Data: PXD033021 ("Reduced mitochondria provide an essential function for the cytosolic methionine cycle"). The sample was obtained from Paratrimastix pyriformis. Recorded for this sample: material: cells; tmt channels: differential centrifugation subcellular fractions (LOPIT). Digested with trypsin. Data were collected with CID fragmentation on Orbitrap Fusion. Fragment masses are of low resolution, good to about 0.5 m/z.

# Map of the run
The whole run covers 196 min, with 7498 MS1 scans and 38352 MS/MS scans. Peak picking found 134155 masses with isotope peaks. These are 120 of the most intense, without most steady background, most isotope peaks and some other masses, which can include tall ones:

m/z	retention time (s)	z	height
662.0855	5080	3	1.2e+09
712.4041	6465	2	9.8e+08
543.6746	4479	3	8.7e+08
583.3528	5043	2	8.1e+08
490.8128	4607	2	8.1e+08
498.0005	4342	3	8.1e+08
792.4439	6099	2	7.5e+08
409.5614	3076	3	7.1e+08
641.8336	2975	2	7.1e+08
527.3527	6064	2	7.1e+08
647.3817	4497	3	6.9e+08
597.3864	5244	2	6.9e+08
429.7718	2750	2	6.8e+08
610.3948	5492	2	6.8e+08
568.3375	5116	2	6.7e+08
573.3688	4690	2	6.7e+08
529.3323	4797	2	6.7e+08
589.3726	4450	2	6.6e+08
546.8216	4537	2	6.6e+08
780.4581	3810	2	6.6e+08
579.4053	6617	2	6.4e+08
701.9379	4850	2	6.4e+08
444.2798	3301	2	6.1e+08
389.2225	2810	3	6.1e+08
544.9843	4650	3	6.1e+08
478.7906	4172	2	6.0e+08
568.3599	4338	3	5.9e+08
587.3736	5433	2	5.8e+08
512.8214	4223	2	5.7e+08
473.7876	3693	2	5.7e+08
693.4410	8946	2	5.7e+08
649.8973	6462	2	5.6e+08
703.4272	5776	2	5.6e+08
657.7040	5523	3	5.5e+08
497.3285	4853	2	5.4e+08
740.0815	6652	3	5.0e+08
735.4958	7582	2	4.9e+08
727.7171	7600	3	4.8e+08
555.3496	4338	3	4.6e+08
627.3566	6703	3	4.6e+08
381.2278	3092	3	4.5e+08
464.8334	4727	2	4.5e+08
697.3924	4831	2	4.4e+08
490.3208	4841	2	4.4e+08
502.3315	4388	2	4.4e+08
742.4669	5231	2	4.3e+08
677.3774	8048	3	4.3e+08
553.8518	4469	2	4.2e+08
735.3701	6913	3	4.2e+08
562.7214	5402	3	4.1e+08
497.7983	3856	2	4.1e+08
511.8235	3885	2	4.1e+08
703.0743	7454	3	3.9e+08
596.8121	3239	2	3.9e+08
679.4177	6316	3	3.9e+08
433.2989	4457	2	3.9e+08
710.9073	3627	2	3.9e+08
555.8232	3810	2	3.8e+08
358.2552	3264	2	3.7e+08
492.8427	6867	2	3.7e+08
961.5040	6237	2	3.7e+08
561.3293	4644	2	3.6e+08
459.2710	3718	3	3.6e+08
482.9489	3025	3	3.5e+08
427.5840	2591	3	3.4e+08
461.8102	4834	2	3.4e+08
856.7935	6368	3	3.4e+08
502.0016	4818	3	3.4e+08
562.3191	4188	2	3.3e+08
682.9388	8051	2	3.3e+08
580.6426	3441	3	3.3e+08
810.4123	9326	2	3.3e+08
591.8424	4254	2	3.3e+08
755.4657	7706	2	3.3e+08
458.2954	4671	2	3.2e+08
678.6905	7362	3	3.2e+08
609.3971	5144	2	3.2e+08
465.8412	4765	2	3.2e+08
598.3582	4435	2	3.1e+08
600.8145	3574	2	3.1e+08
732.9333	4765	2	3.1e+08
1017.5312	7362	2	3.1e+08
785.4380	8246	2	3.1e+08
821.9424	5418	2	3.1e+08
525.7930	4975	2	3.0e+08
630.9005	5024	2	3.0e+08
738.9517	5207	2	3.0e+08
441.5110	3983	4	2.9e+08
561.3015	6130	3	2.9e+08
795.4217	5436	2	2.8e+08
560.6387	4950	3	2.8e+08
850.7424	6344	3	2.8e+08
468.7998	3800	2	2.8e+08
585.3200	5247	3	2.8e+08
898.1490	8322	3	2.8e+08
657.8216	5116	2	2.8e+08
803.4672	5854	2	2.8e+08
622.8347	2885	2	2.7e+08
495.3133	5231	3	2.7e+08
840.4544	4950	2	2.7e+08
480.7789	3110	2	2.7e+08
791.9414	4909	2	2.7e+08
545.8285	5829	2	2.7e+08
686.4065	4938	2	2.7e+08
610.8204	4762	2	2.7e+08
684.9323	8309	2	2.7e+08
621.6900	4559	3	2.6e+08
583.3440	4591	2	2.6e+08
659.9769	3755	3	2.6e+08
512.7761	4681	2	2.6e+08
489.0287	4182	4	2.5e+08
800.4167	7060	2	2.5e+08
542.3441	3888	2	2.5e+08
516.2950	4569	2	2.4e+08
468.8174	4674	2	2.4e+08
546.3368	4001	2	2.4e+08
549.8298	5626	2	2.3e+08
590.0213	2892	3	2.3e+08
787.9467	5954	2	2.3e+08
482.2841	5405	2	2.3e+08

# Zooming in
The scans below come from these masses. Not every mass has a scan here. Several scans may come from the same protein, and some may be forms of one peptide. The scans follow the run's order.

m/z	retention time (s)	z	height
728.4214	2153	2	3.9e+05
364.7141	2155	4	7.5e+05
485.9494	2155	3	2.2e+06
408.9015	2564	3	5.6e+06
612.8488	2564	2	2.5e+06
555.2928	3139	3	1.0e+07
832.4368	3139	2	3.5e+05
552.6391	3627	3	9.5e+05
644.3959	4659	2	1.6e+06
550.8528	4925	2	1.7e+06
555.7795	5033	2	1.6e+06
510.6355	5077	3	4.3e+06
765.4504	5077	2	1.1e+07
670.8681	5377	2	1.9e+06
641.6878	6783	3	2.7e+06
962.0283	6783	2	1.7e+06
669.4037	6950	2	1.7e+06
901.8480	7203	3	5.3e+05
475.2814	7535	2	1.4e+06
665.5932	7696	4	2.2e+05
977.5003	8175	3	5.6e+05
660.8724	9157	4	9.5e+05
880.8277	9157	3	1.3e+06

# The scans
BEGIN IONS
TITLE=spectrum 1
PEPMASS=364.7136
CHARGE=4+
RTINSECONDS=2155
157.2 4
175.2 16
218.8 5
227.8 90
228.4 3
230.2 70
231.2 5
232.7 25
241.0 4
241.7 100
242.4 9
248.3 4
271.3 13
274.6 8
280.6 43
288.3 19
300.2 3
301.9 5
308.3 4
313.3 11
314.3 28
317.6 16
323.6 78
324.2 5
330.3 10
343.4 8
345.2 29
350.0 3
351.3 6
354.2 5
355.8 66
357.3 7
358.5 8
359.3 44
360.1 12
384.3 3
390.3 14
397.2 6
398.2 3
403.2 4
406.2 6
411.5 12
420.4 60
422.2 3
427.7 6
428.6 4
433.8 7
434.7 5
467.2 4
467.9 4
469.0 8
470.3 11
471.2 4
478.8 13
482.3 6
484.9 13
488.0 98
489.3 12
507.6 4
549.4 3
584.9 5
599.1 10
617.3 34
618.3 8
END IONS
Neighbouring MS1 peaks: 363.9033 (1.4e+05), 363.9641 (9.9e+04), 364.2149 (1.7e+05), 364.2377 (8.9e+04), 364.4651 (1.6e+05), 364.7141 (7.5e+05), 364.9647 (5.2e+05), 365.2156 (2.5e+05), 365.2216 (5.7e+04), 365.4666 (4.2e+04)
Peak identities: 175.2 [y1 +R], 288.3 [y2 +L], 359.3 [y3 +A], 617.3 [y5 +EE], 488.0 [y6++ +K(tmt)], 345.2 [b1 +(tmt)-D], 482.3 [b2 +H], 241.7 [b2++], 420.4 [b3++ +K(tmt)], 484.9 [b4++ +E], 323.6 [b4+++], 271.3 [y2-NH3], 478.8 [y6-H2O++], 360.1 [y3 isotope], 618.3 [y5 isotope]
Candidates, best first:
1) (tmt)-DHK(tmt)EEALR | 0.95
From: ATP-dependent RNA helicase (PAPYR_10712, A0ABQ8U5D4)

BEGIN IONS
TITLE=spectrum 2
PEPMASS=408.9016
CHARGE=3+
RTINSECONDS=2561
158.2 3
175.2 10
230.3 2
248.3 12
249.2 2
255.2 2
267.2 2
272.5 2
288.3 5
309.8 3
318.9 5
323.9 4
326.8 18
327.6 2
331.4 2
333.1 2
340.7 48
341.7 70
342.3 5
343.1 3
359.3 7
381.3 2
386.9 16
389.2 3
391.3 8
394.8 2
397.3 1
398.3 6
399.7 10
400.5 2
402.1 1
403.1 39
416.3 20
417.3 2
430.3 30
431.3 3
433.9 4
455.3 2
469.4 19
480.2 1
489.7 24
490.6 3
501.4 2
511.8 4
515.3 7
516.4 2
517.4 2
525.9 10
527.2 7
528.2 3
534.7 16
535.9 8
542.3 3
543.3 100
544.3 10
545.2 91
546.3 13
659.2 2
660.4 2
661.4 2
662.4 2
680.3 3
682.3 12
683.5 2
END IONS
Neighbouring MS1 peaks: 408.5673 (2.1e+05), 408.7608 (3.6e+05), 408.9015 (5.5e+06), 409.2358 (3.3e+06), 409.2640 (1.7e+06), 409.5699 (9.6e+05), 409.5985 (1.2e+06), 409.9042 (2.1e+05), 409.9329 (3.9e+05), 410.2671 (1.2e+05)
Peak identities: 175.2 [y1 +R], 288.3 [y2 +L], 416.3 [y3 +Q], 545.2 [y4 +E], 682.3 [y5 +H], 341.7 [y5++], 433.9 [y7++ +AI], 359.3 [b1 +(tmt)-E], 430.3 [b2 +A], 543.3 [b3 +I], 680.3 [b4 +H], 340.7 [b4++], 469.4 [b6++ +EQ], 525.9 [b7++ +L], 662.4 [b4-H2O], 403.1 [p-H2O+++], 417.3 [y3 isotope], 431.3 [b2 isotope], 544.3 [b3 isotope], 546.3 [y4 isotope], 683.5 [y5 isotope]
Candidates, best first:
1) (tmt)-EAIHEQLR | 0.99
From: Small-subunit processome (PAPYR_8964, A0ABQ8UCZ9)

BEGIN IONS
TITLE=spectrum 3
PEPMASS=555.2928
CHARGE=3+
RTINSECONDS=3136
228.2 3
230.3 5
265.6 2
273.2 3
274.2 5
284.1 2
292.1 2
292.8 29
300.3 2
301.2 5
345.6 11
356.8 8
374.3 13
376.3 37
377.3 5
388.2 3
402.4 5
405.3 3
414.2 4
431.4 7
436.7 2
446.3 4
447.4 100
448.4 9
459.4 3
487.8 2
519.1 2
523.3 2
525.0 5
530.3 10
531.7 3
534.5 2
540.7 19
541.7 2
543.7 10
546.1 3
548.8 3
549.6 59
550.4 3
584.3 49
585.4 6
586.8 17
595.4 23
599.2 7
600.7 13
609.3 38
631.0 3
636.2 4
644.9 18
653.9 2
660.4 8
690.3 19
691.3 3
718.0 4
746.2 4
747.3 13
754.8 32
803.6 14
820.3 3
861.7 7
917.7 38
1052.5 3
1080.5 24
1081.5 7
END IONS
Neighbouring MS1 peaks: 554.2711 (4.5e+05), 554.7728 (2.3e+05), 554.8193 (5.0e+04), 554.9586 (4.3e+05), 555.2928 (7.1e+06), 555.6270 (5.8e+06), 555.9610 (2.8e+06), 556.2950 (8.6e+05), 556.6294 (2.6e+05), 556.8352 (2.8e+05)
Peak identities: 376.3 [y1 +K(tmt)], 447.4 [y2 +A], 584.3 [y3 +H], 292.8 [y3++], 747.3 [y4 +Y], 431.4 [y5++ +N], 487.8 [y6++ +L], 660.4 [y9++ +GQC(cam)], 530.3 [b3 +(tmt)-DGQ], 690.3 [b4 +C(cam)], 803.6 [b5 +L], 917.7 [b6 +N], 459.4 [b6++], 1080.5 [b7 +Y], 540.7 [b7++], 609.3 [b8++ +H], 644.9 [b9++ +A], 374.3 [a2 or y4++], 600.7 [b8-H2O++ or b8-NH3++], 549.6 [p-H2O+++], 377.3 [y1 isotope], 448.4 [y2 isotope], 585.4 [y3 isotope], 691.3 [b4 isotope], 1081.5 [b7 isotope]
Candidates, best first:
1) (tmt)-DGQC(cam)LNYHAK(tmt) | 0.99
From: dihydropyrimidinase (PAPYR_8362, A0ABQ8UDF3)

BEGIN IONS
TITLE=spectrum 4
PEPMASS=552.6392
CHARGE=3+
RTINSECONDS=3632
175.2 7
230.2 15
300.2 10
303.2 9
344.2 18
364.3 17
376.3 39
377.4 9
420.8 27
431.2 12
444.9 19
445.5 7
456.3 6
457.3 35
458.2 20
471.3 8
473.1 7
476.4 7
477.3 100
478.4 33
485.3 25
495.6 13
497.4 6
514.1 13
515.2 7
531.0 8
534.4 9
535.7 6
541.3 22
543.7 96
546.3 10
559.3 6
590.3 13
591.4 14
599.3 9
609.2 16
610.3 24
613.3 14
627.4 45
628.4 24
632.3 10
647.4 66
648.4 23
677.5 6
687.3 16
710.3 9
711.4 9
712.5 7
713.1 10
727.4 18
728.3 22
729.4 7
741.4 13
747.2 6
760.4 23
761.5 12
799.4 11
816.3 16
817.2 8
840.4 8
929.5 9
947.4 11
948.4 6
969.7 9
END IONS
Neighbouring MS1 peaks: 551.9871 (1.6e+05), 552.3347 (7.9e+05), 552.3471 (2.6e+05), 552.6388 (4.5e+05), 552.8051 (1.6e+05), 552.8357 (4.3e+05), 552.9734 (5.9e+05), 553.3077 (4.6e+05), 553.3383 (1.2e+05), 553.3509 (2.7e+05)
Peak identities: 175.2 [y1 +R], 303.2 [y2 +Q], 431.2 [y3 +Q], 559.3 [y4 +Q], 687.3 [y5 +Q], 344.2 [y5++], 816.3 [y6 +E], 929.5 [y7 +L], 471.3 [b2 +(tmt)-LQ], 599.3 [b3 +Q], 727.4 [b4 +Q], 840.4 [b5 +L], 420.8 [b5++], 969.7 [b6 +E], 485.3 [b6++], 613.3 [b8++ +QQ], 677.5 [b9++ +Q], 741.4 [b10++ +Q], 541.3 [y4-H2O], 456.3 [y7-H2O++], 710.3 [b4-NH3], 476.4 [b6-H2O++], 817.2 [y6 isotope]
Candidates, best first:
1) (tmt)-LQQQLEQQQQR | 0.90
From: Uncharacterized protein (PAPYR_6262, A0ABQ8UFT9)

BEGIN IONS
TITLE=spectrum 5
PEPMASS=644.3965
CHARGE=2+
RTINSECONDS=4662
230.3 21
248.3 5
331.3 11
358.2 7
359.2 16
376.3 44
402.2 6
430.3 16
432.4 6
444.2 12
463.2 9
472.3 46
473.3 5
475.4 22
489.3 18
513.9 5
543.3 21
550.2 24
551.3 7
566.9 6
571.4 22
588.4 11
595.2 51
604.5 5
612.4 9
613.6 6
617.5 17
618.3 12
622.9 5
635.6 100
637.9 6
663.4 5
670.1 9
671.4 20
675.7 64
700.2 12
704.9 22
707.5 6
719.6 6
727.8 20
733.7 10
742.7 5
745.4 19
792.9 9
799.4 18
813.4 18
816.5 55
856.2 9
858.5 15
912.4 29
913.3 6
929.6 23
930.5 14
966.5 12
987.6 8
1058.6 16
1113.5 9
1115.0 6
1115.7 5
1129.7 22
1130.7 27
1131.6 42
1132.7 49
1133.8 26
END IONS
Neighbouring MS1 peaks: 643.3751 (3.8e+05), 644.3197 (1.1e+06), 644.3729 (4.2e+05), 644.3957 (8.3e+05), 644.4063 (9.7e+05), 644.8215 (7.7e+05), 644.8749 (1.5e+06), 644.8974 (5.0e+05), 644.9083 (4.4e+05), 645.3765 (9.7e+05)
Peak identities: 376.3 [y1 +K(tmt)], 475.4 [y2 +V], 588.4 [y3 +I], 816.5 [y5 +PM], 930.5 [y6 +N], 987.6 [y7 +G], 358.2 [b2 +(tmt)-AG], 472.3 [b3 +N], 700.2 [b5 +PM], 813.4 [b6 +I], 912.4 [b7 +V], 359.2 [y1-NH3], 571.4 [y3-NH3], 444.2 [a3], 635.6 [p-H2O++], 473.3 [b3 isotope], 913.3 [b7 isotope]
Candidates, best first:
1) (tmt)-AGNPMIVK(tmt) | 0.99
From: tRNA (adenine(58)-N(1))-methyltransferase (PAPYR_13462, A0ABQ8U6I9)

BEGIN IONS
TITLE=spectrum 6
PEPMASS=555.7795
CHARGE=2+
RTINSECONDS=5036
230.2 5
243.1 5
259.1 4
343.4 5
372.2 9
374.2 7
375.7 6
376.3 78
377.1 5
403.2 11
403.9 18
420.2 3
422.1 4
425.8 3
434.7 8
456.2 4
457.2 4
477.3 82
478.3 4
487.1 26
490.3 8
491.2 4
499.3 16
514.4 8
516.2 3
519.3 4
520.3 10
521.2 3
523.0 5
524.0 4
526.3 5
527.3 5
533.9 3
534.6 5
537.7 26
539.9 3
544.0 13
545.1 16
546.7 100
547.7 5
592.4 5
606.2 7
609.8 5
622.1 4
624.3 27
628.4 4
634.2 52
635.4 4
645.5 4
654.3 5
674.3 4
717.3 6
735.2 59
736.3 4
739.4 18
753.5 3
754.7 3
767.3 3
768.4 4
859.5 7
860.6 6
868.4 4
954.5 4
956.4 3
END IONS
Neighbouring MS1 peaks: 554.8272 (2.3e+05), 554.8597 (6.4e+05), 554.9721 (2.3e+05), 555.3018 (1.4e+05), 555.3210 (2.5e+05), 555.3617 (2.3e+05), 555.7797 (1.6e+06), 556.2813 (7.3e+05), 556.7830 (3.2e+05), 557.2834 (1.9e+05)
Peak identities: 376.3 [y1 +K(tmt)], 477.3 [y2 +T], 624.3 [y3 +F], 739.4 [y4 +D], 868.4 [y5 +E], 434.7 [y5++], 499.3 [y6++ +E], 243.1 [b2 +(ac)-AE], 372.2 [b3 +E], 487.1 [b4 +D], 634.2 [b5 +F], 735.2 [b6 +T], 717.3 [b6-H2O], 546.7 [p-H2O++], 478.3 [y2 isotope], 736.3 [b6 isotope]
Candidates, best first:
1) (ac)-AEEDFTK(tmt) | 0.95
From: tRNA (adenine(58)-N(1))-methyltransferase (PAPYR_13462, A0ABQ8U6I9)

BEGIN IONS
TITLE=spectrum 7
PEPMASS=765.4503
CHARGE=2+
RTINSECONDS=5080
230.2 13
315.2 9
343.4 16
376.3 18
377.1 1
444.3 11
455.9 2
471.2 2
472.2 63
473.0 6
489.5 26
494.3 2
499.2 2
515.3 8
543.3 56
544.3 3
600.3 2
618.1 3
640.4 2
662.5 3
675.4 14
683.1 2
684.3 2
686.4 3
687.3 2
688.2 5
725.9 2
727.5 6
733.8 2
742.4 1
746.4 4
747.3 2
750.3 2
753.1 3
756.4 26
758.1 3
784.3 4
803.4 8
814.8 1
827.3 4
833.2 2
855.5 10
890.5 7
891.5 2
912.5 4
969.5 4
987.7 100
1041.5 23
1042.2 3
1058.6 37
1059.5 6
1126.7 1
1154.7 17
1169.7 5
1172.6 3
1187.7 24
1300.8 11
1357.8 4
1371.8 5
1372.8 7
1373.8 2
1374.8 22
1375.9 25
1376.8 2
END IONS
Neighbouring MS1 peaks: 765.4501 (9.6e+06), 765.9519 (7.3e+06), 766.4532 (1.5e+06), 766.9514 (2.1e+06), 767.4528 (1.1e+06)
Peak identities: 376.3 [y1 +K(tmt)], 489.5 [y2 +I], 675.4 [y4 +GE], 746.4 [y5 +A], 803.4 [y6 +G], 890.5 [y7 +S], 987.7 [y8 +P], 1058.6 [y9 +A], 1187.7 [y10 +E], 343.4 [b1 +(tmt)-L], 472.2 [b2 +E], 543.3 [b3 +A], 727.5 [b5 +PS], 784.3 [b6 +G], 855.5 [b7 +A], 912.5 [b8 +G], 1041.5 [b9 +E], 1154.7 [b10 +I], 969.5 [y8-H2O], 1169.7 [y10-H2O], 315.2 [a1], 444.3 [a2], 515.3 [a3], 756.4 [p-H2O++], 377.1 [y1 isotope], 473.0 [b2 isotope], 544.3 [b3 isotope], 747.3 [y5 isotope], 891.5 [y7 isotope], 1059.5 [y9 isotope]
Candidates, best first:
1) (tmt)-LEAPSGAGEIK(tmt) | 0.99
From: Small-subunit processome (PAPYR_8964, A0ABQ8UCZ9)

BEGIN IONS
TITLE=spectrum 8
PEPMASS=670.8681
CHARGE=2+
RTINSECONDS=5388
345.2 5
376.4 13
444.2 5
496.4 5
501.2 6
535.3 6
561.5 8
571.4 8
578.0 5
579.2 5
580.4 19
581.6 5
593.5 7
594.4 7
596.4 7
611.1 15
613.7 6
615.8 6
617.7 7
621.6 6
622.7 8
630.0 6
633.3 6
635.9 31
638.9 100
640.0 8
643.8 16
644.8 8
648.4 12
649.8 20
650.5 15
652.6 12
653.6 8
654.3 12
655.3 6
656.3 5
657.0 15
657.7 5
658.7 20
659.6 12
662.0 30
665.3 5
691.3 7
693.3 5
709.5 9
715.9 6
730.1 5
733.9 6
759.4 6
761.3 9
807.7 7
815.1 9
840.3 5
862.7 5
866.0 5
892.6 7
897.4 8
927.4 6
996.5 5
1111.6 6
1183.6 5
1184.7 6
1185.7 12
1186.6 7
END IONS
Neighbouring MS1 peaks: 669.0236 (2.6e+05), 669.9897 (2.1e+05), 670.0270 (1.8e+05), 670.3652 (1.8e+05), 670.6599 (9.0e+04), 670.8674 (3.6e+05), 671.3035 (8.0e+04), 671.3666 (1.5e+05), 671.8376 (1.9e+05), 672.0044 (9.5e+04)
Peak identities: 376.4 [y1 +K(tmt)], 580.4 [y3 +GF], 709.5 [y4 +E], 897.4 [y6 +GM], 996.5 [y7 +V], 345.2 [b1 +(tmt)-D], 444.2 [b2 +V], 761.3 [b5 +GME], 662.0 [p-H2O++]
Candidates, best first:
1) (tmt)-DVGMEGFK(tmt) | 0.90
From: tRNA (adenine(58)-N(1))-methyltransferase (PAPYR_13462, A0ABQ8U6I9)

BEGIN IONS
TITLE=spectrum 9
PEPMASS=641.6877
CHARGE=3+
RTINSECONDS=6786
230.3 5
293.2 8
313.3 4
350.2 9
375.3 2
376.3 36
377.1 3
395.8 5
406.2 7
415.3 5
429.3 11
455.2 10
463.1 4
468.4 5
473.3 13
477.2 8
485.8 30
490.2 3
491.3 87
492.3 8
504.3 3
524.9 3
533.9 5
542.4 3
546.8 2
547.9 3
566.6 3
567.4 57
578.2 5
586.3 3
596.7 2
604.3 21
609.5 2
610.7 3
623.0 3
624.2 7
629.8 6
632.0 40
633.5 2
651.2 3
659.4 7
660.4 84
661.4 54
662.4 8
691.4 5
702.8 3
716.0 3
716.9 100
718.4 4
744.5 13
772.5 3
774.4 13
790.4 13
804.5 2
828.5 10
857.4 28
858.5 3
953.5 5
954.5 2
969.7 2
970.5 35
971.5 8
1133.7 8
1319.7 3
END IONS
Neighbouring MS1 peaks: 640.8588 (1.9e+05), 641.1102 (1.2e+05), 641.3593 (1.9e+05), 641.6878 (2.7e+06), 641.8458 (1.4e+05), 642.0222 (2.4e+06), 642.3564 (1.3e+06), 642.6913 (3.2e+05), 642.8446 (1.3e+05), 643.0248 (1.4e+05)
Peak identities: 376.3 [y1 +K(tmt)], 491.3 [y2 +D], 604.3 [y3 +L], 661.4 [y4 +G], 790.4 [y5 +E], 395.8 [y5++], 953.5 [y6 +Y], 477.2 [y6++], 533.9 [y7++ +L], 744.5 [b5], 857.4 [b6 +I], 429.3 [b6++], 970.5 [b7 +L], 485.8 [b7++], 1133.7 [b8 +Y], 567.4 [b8++], 632.0 [b9++ +E], 1319.7 [b10 +G], 660.4 [b10++], 716.9 [b11++ +L], 473.3 [y2-H2O], 586.3 [y3-H2O], 772.5 [y5-H2O], 377.1 [y1 isotope], 492.3 [y2 isotope], 662.4 [y4 isotope], 858.5 [b6 isotope], 954.5 [y6 isotope], 971.5 [b7 isotope]
Candidates, best first:
1) (tmt)-EGDNVILYEGLDK(tmt) | 0.99
From: tRNA (adenine(58)-N(1))-methyltransferase (PAPYR_13462, A0ABQ8U6I9)

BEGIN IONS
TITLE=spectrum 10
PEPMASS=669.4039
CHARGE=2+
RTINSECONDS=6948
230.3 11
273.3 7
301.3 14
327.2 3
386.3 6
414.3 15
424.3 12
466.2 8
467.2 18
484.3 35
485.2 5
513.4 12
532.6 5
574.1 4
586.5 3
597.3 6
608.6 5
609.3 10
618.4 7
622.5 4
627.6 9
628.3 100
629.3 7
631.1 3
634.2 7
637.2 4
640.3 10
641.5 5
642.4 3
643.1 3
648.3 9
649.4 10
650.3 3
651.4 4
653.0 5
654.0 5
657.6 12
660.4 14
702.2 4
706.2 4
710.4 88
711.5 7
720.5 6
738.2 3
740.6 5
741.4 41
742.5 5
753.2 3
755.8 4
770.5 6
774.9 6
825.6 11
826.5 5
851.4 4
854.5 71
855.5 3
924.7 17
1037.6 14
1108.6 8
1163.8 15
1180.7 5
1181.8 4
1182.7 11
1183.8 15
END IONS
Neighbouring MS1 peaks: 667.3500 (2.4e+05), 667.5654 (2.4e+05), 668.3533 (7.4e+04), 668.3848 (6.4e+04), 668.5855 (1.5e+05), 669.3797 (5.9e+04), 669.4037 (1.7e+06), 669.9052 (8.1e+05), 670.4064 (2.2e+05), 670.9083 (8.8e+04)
Peak identities: 484.3 [y4], 597.3 [y5 +L], 710.4 [y6 +L], 825.6 [y7 +D], 924.7 [y8 +V], 1037.6 [y9 +I], 301.3 [b1 +(tmt)-A], 414.3 [b2 +I], 513.4 [b3 +V], 628.3 [b4 +D], 741.4 [b5 +L], 854.5 [b6 +L], 1163.8 [b9 +PPD], 466.2 [y4-H2O], 467.2 [y4-NH3], 386.3 [a2], 660.4 [p-H2O++], 485.2 [y4 isotope], 629.3 [b4 isotope], 711.5 [y6 isotope], 742.5 [b5 isotope], 826.5 [y7 isotope], 855.5 [b6 isotope]
Candidates, best first:
1) (tmt)-AIVDLLPPDR | 0.99
From: ATP-dependent RNA helicase (PAPYR_10712, A0ABQ8U5D4)

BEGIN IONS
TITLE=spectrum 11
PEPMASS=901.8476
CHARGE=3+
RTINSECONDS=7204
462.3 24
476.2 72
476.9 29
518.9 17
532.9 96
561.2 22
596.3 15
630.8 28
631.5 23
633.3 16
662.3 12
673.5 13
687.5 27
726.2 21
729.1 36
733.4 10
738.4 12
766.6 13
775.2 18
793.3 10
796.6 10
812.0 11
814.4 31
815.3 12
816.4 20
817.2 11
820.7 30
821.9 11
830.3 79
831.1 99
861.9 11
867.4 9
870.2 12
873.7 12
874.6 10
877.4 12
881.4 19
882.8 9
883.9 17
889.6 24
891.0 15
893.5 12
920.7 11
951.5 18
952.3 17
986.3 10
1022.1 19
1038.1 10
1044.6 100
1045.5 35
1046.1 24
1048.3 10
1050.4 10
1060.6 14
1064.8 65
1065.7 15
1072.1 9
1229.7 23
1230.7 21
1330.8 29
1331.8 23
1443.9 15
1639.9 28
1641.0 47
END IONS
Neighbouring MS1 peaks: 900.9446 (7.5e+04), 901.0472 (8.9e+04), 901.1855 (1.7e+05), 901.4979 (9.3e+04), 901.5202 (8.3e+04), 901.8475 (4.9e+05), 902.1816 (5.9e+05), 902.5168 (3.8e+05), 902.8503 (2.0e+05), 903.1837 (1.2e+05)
Peak identities: 561.2 [y5], 662.3 [y6 +T], 733.4 [y7 +A], 1044.6 [y10 +PTL], 1229.7 [y12 +GQ], 1330.8 [y13 +T], 1443.9 [y14 +I], 1639.9 [y16 +PV], 820.7 [y16++], 877.4 [y17++ +L], 814.4 [b6], 951.5 [b7 +H], 476.2 [b7++], 1064.8 [b8 +L], 532.9 [b8++], 687.5 [b11++ +PVI], 738.4 [b12++ +T], 766.6 [b13++ +G], 830.3 [b14++ +Q], 986.3 [b17++ +PTL], 1022.1 [b18++ +A], 1072.1 [b19++ +T], 796.6 [b6-H2O], 729.1 [b12-H2O++], 870.2 [b15-H2O++], 920.7 [b16-H2O++], 630.8 [y18+++ or b10++], 815.3 [b6 isotope], 1045.5 [y10 isotope], 1065.7 [b8 isotope], 1230.7 [y12 isotope], 1331.8 [y13 isotope]
Candidates, best first:
1) (tmt)-TIELGAHLPVITGQPTLATPTSTR | 0.99
From: Uncharacterized protein (PAPYR_6262, A0ABQ8UFT9)

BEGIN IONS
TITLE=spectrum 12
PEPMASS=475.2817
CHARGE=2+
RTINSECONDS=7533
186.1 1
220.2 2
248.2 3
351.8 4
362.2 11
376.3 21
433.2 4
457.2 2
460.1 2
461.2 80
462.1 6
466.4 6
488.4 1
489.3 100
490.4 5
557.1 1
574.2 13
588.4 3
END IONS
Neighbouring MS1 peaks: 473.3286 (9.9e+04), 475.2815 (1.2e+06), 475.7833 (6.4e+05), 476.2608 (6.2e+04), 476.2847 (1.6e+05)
Peak identities: nothing assigned
Candidates, best first: unassigned

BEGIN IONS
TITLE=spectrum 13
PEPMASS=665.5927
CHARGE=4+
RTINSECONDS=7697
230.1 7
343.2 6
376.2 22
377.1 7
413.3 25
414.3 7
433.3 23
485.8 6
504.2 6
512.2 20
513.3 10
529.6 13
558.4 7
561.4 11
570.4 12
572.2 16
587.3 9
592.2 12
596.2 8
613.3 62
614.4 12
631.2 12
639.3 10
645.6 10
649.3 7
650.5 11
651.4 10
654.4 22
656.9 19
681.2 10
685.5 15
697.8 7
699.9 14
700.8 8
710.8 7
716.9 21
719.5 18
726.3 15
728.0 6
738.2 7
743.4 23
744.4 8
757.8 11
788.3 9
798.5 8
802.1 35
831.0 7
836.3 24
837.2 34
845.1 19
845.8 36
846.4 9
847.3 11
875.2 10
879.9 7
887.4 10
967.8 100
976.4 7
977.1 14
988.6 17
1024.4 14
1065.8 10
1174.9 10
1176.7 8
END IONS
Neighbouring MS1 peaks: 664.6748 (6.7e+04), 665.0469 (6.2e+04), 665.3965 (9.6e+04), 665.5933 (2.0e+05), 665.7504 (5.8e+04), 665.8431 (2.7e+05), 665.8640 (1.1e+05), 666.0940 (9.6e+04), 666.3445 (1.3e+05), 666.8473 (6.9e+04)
Peak identities: 413.3 [y3 +THR], 512.2 [y4 +V], 613.3 [y5 +T], 726.3 [y6 +I], 485.8 [y8++ +PF], 631.2 [y11++ +GFS], 757.8 [y13++ +DH], 887.4 [y15++ +FL], 592.2 [y15+++], 572.2 [b4], 802.1 [b13++], 845.8 [b14++ +S], 967.8 [b16++ +PF], 1174.9 [b20++], 596.2 [y5-NH3], 719.5 [b12-H2O++], 836.3 [b14-H2O++], 743.4 [a6], 699.9 [y12++ or b11++], 414.3 [y3 isotope], 614.4 [y5 isotope]
Candidates, best first:
1) (tmt)-AEAAAQDFLDHGFSPFITVTHR | 0.99
From: tRNA (adenine(58)-N(1))-methyltransferase (PAPYR_13462, A0ABQ8U6I9)

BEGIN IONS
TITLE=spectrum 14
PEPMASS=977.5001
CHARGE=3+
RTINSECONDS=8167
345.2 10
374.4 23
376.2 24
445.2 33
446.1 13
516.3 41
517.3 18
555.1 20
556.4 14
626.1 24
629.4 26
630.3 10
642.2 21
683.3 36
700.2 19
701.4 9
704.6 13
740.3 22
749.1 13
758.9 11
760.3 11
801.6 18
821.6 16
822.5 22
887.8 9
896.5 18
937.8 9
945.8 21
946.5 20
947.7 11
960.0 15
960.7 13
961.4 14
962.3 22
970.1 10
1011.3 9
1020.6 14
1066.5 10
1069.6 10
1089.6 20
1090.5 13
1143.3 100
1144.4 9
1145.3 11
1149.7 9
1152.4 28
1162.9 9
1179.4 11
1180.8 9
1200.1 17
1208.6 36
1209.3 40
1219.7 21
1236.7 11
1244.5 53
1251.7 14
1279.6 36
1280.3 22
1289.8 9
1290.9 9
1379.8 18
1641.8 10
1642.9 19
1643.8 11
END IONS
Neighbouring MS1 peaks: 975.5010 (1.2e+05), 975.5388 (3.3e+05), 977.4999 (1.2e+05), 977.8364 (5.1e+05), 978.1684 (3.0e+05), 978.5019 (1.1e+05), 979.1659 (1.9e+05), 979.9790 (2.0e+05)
Peak identities: 374.4 [y3 +QAR], 445.2 [y4 +A], 516.3 [y5 +A], 629.4 [y6 +L], 700.2 [y7 +A], 801.6 [y8 +T], 961.4 [y9 +C(cam)], 1089.6 [y10 +Q], 1289.8 [y12 +AE], 1145.3 [y21++], 345.2 [b1 +(tmt)-D], 642.2 [b4 +PLS], 740.3 [b12++], 1641.8 [b13 +Y], 821.6 [b13++], 1208.6 [b20++], 683.3 [y7-NH3 or b11++], 446.1 [y4 isotope], 517.3 [y5 isotope], 630.3 [y6 isotope], 701.4 [y7 isotope], 1090.5 [y10 isotope]
Candidates, best first:
1) (tmt)-DPLSPIQAQADLYAEQC(cam)TALAAQAR | 0.99
From: Dynein light chain roadblock-type (PAPYR_3079, A0ABQ8UPR4)

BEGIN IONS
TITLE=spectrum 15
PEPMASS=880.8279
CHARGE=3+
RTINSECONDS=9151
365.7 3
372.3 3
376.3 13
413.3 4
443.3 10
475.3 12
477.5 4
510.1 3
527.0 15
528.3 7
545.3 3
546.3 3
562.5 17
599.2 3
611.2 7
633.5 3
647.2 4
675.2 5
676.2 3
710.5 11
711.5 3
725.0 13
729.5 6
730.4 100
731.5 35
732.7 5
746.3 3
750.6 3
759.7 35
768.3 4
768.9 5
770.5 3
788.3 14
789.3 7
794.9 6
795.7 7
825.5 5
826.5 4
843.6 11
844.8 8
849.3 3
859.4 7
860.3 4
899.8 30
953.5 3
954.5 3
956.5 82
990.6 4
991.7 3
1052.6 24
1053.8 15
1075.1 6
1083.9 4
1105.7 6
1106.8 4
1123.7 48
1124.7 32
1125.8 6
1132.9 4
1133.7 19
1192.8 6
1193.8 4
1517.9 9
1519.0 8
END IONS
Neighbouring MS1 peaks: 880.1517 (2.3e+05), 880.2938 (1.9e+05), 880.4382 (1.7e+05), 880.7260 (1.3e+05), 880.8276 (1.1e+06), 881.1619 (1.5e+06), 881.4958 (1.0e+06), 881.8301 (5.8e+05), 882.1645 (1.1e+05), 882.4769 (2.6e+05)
Peak identities: 376.3 [y1 +K(tmt)], 475.3 [y2 +V], 546.3 [y3 +A], 633.5 [y4 +S], 730.4 [y5 +P], 365.7 [y5++], 843.6 [y6 +L], 990.6 [y7 +F], 1192.8 [y9 +SD], 1517.9 [y12 +PDL], 759.7 [y12++], 794.9 [y13++ +A], 372.3 [b2 +(tmt)-AA], 443.3 [b3 +A], 710.5 [b6 +PAV], 953.5 [b8 +DQ], 1052.6 [b9 +V], 527.0 [b9++], 1123.7 [b10 +A], 562.5 [b10++], 725.0 [b13++ +PDL], 956.5 [b17++], 899.8 [b16++ or y15-H2O++], 711.5 [b6 isotope], 731.5 [y5 isotope], 991.7 [y7 isotope], 1124.7 [b10 isotope], 1193.8 [y9 isotope], 1519.0 [y12 isotope]
Candidates, best first:
1) (tmt)-AAAPAVDQVAPDLSDFLPSAVK(tmt) | 0.99
From: Small-subunit processome (PAPYR_8964, A0ABQ8UCZ9)

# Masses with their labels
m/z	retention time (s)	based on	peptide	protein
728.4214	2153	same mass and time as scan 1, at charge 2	(tmt)-DHK(tmt)EEALR	ATP-dependent RNA helicase (A0ABQ8U5D4)
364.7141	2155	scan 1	(tmt)-DHK(tmt)EEALR	ATP-dependent RNA helicase (A0ABQ8U5D4)
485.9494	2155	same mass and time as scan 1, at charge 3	(tmt)-DHK(tmt)EEALR	ATP-dependent RNA helicase (A0ABQ8U5D4)
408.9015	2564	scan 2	(tmt)-EAIHEQLR	Small-subunit processome (A0ABQ8UCZ9)
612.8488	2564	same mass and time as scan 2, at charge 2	(tmt)-EAIHEQLR	Small-subunit processome (A0ABQ8UCZ9)
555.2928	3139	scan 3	(tmt)-DGQC(cam)LNYHAK(tmt)	dihydropyrimidinase (A0ABQ8UDF3)
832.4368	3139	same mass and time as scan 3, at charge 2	(tmt)-DGQC(cam)LNYHAK(tmt)	dihydropyrimidinase (A0ABQ8UDF3)
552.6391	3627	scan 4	(tmt)-LQQQLEQQQQR	Uncharacterized protein (A0ABQ8UFT9)
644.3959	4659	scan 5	(tmt)-AGNPMIVK(tmt)	tRNA (adenine(58)-N(1))-methyltransferase (A0ABQ8U6I9)
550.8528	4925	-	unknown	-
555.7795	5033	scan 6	(ac)-AEEDFTK(tmt)	tRNA (adenine(58)-N(1))-methyltransferase (A0ABQ8U6I9)
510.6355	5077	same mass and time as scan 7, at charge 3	(tmt)-LEAPSGAGEIK(tmt)	Small-subunit processome (A0ABQ8UCZ9)
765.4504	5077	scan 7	(tmt)-LEAPSGAGEIK(tmt)	Small-subunit processome (A0ABQ8UCZ9)
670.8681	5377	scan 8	(tmt)-DVGMEGFK(tmt)	tRNA (adenine(58)-N(1))-methyltransferase (A0ABQ8U6I9)
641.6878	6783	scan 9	(tmt)-EGDNVILYEGLDK(tmt)	tRNA (adenine(58)-N(1))-methyltransferase (A0ABQ8U6I9)
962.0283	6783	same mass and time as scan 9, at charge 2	(tmt)-EGDNVILYEGLDK(tmt)	tRNA (adenine(58)-N(1))-methyltransferase (A0ABQ8U6I9)
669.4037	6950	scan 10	(tmt)-AIVDLLPPDR	ATP-dependent RNA helicase (A0ABQ8U5D4)
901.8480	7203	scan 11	(tmt)-TIELGAHLPVITGQPTLATPTSTR	Uncharacterized protein (A0ABQ8UFT9)
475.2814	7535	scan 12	unknown	-
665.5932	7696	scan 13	(tmt)-AEAAAQDFLDHGFSPFITVTHR	tRNA (adenine(58)-N(1))-methyltransferase (A0ABQ8U6I9)
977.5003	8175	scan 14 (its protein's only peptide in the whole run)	(tmt)-DPLSPIQAQADLYAEQC(cam)TALAAQAR	Dynein light chain roadblock-type (A0ABQ8UPR4) (rests on one peptide)
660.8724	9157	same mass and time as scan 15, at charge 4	(tmt)-AAAPAVDQVAPDLSDFLPSAVK(tmt)	Small-subunit processome (A0ABQ8UCZ9)
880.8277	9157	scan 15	(tmt)-AAAPAVDQVAPDLSDFLPSAVK(tmt)	Small-subunit processome (A0ABQ8UCZ9)

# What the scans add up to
- Scans 1 and 10: 2 peptides of ATP-dependent RNA helicase (PAPYR_10712, A0ABQ8U5D4). These scans cover residues 117-124 and 175-184 of its 800 residues.
- Scans 2, 7 and 15: 3 peptides of Small-subunit processome (PAPYR_8964, A0ABQ8UCZ9). These scans cover residues 120-130, 250-257 and 446-467 of its 742 residues.
- Scans 4 and 11: 2 peptides of Uncharacterized protein (PAPYR_6262, A0ABQ8UFT9). These scans cover residues 180-190 and 312-335 of its 335 residues.
- Scans 5, 6, 8, 9 and 13: 5 peptides of tRNA (adenine(58)-N(1))-methyltransferase (PAPYR_13462, A0ABQ8U6I9). These scans cover residues 2-21, 138-167 and 171-178 of its 236 residues.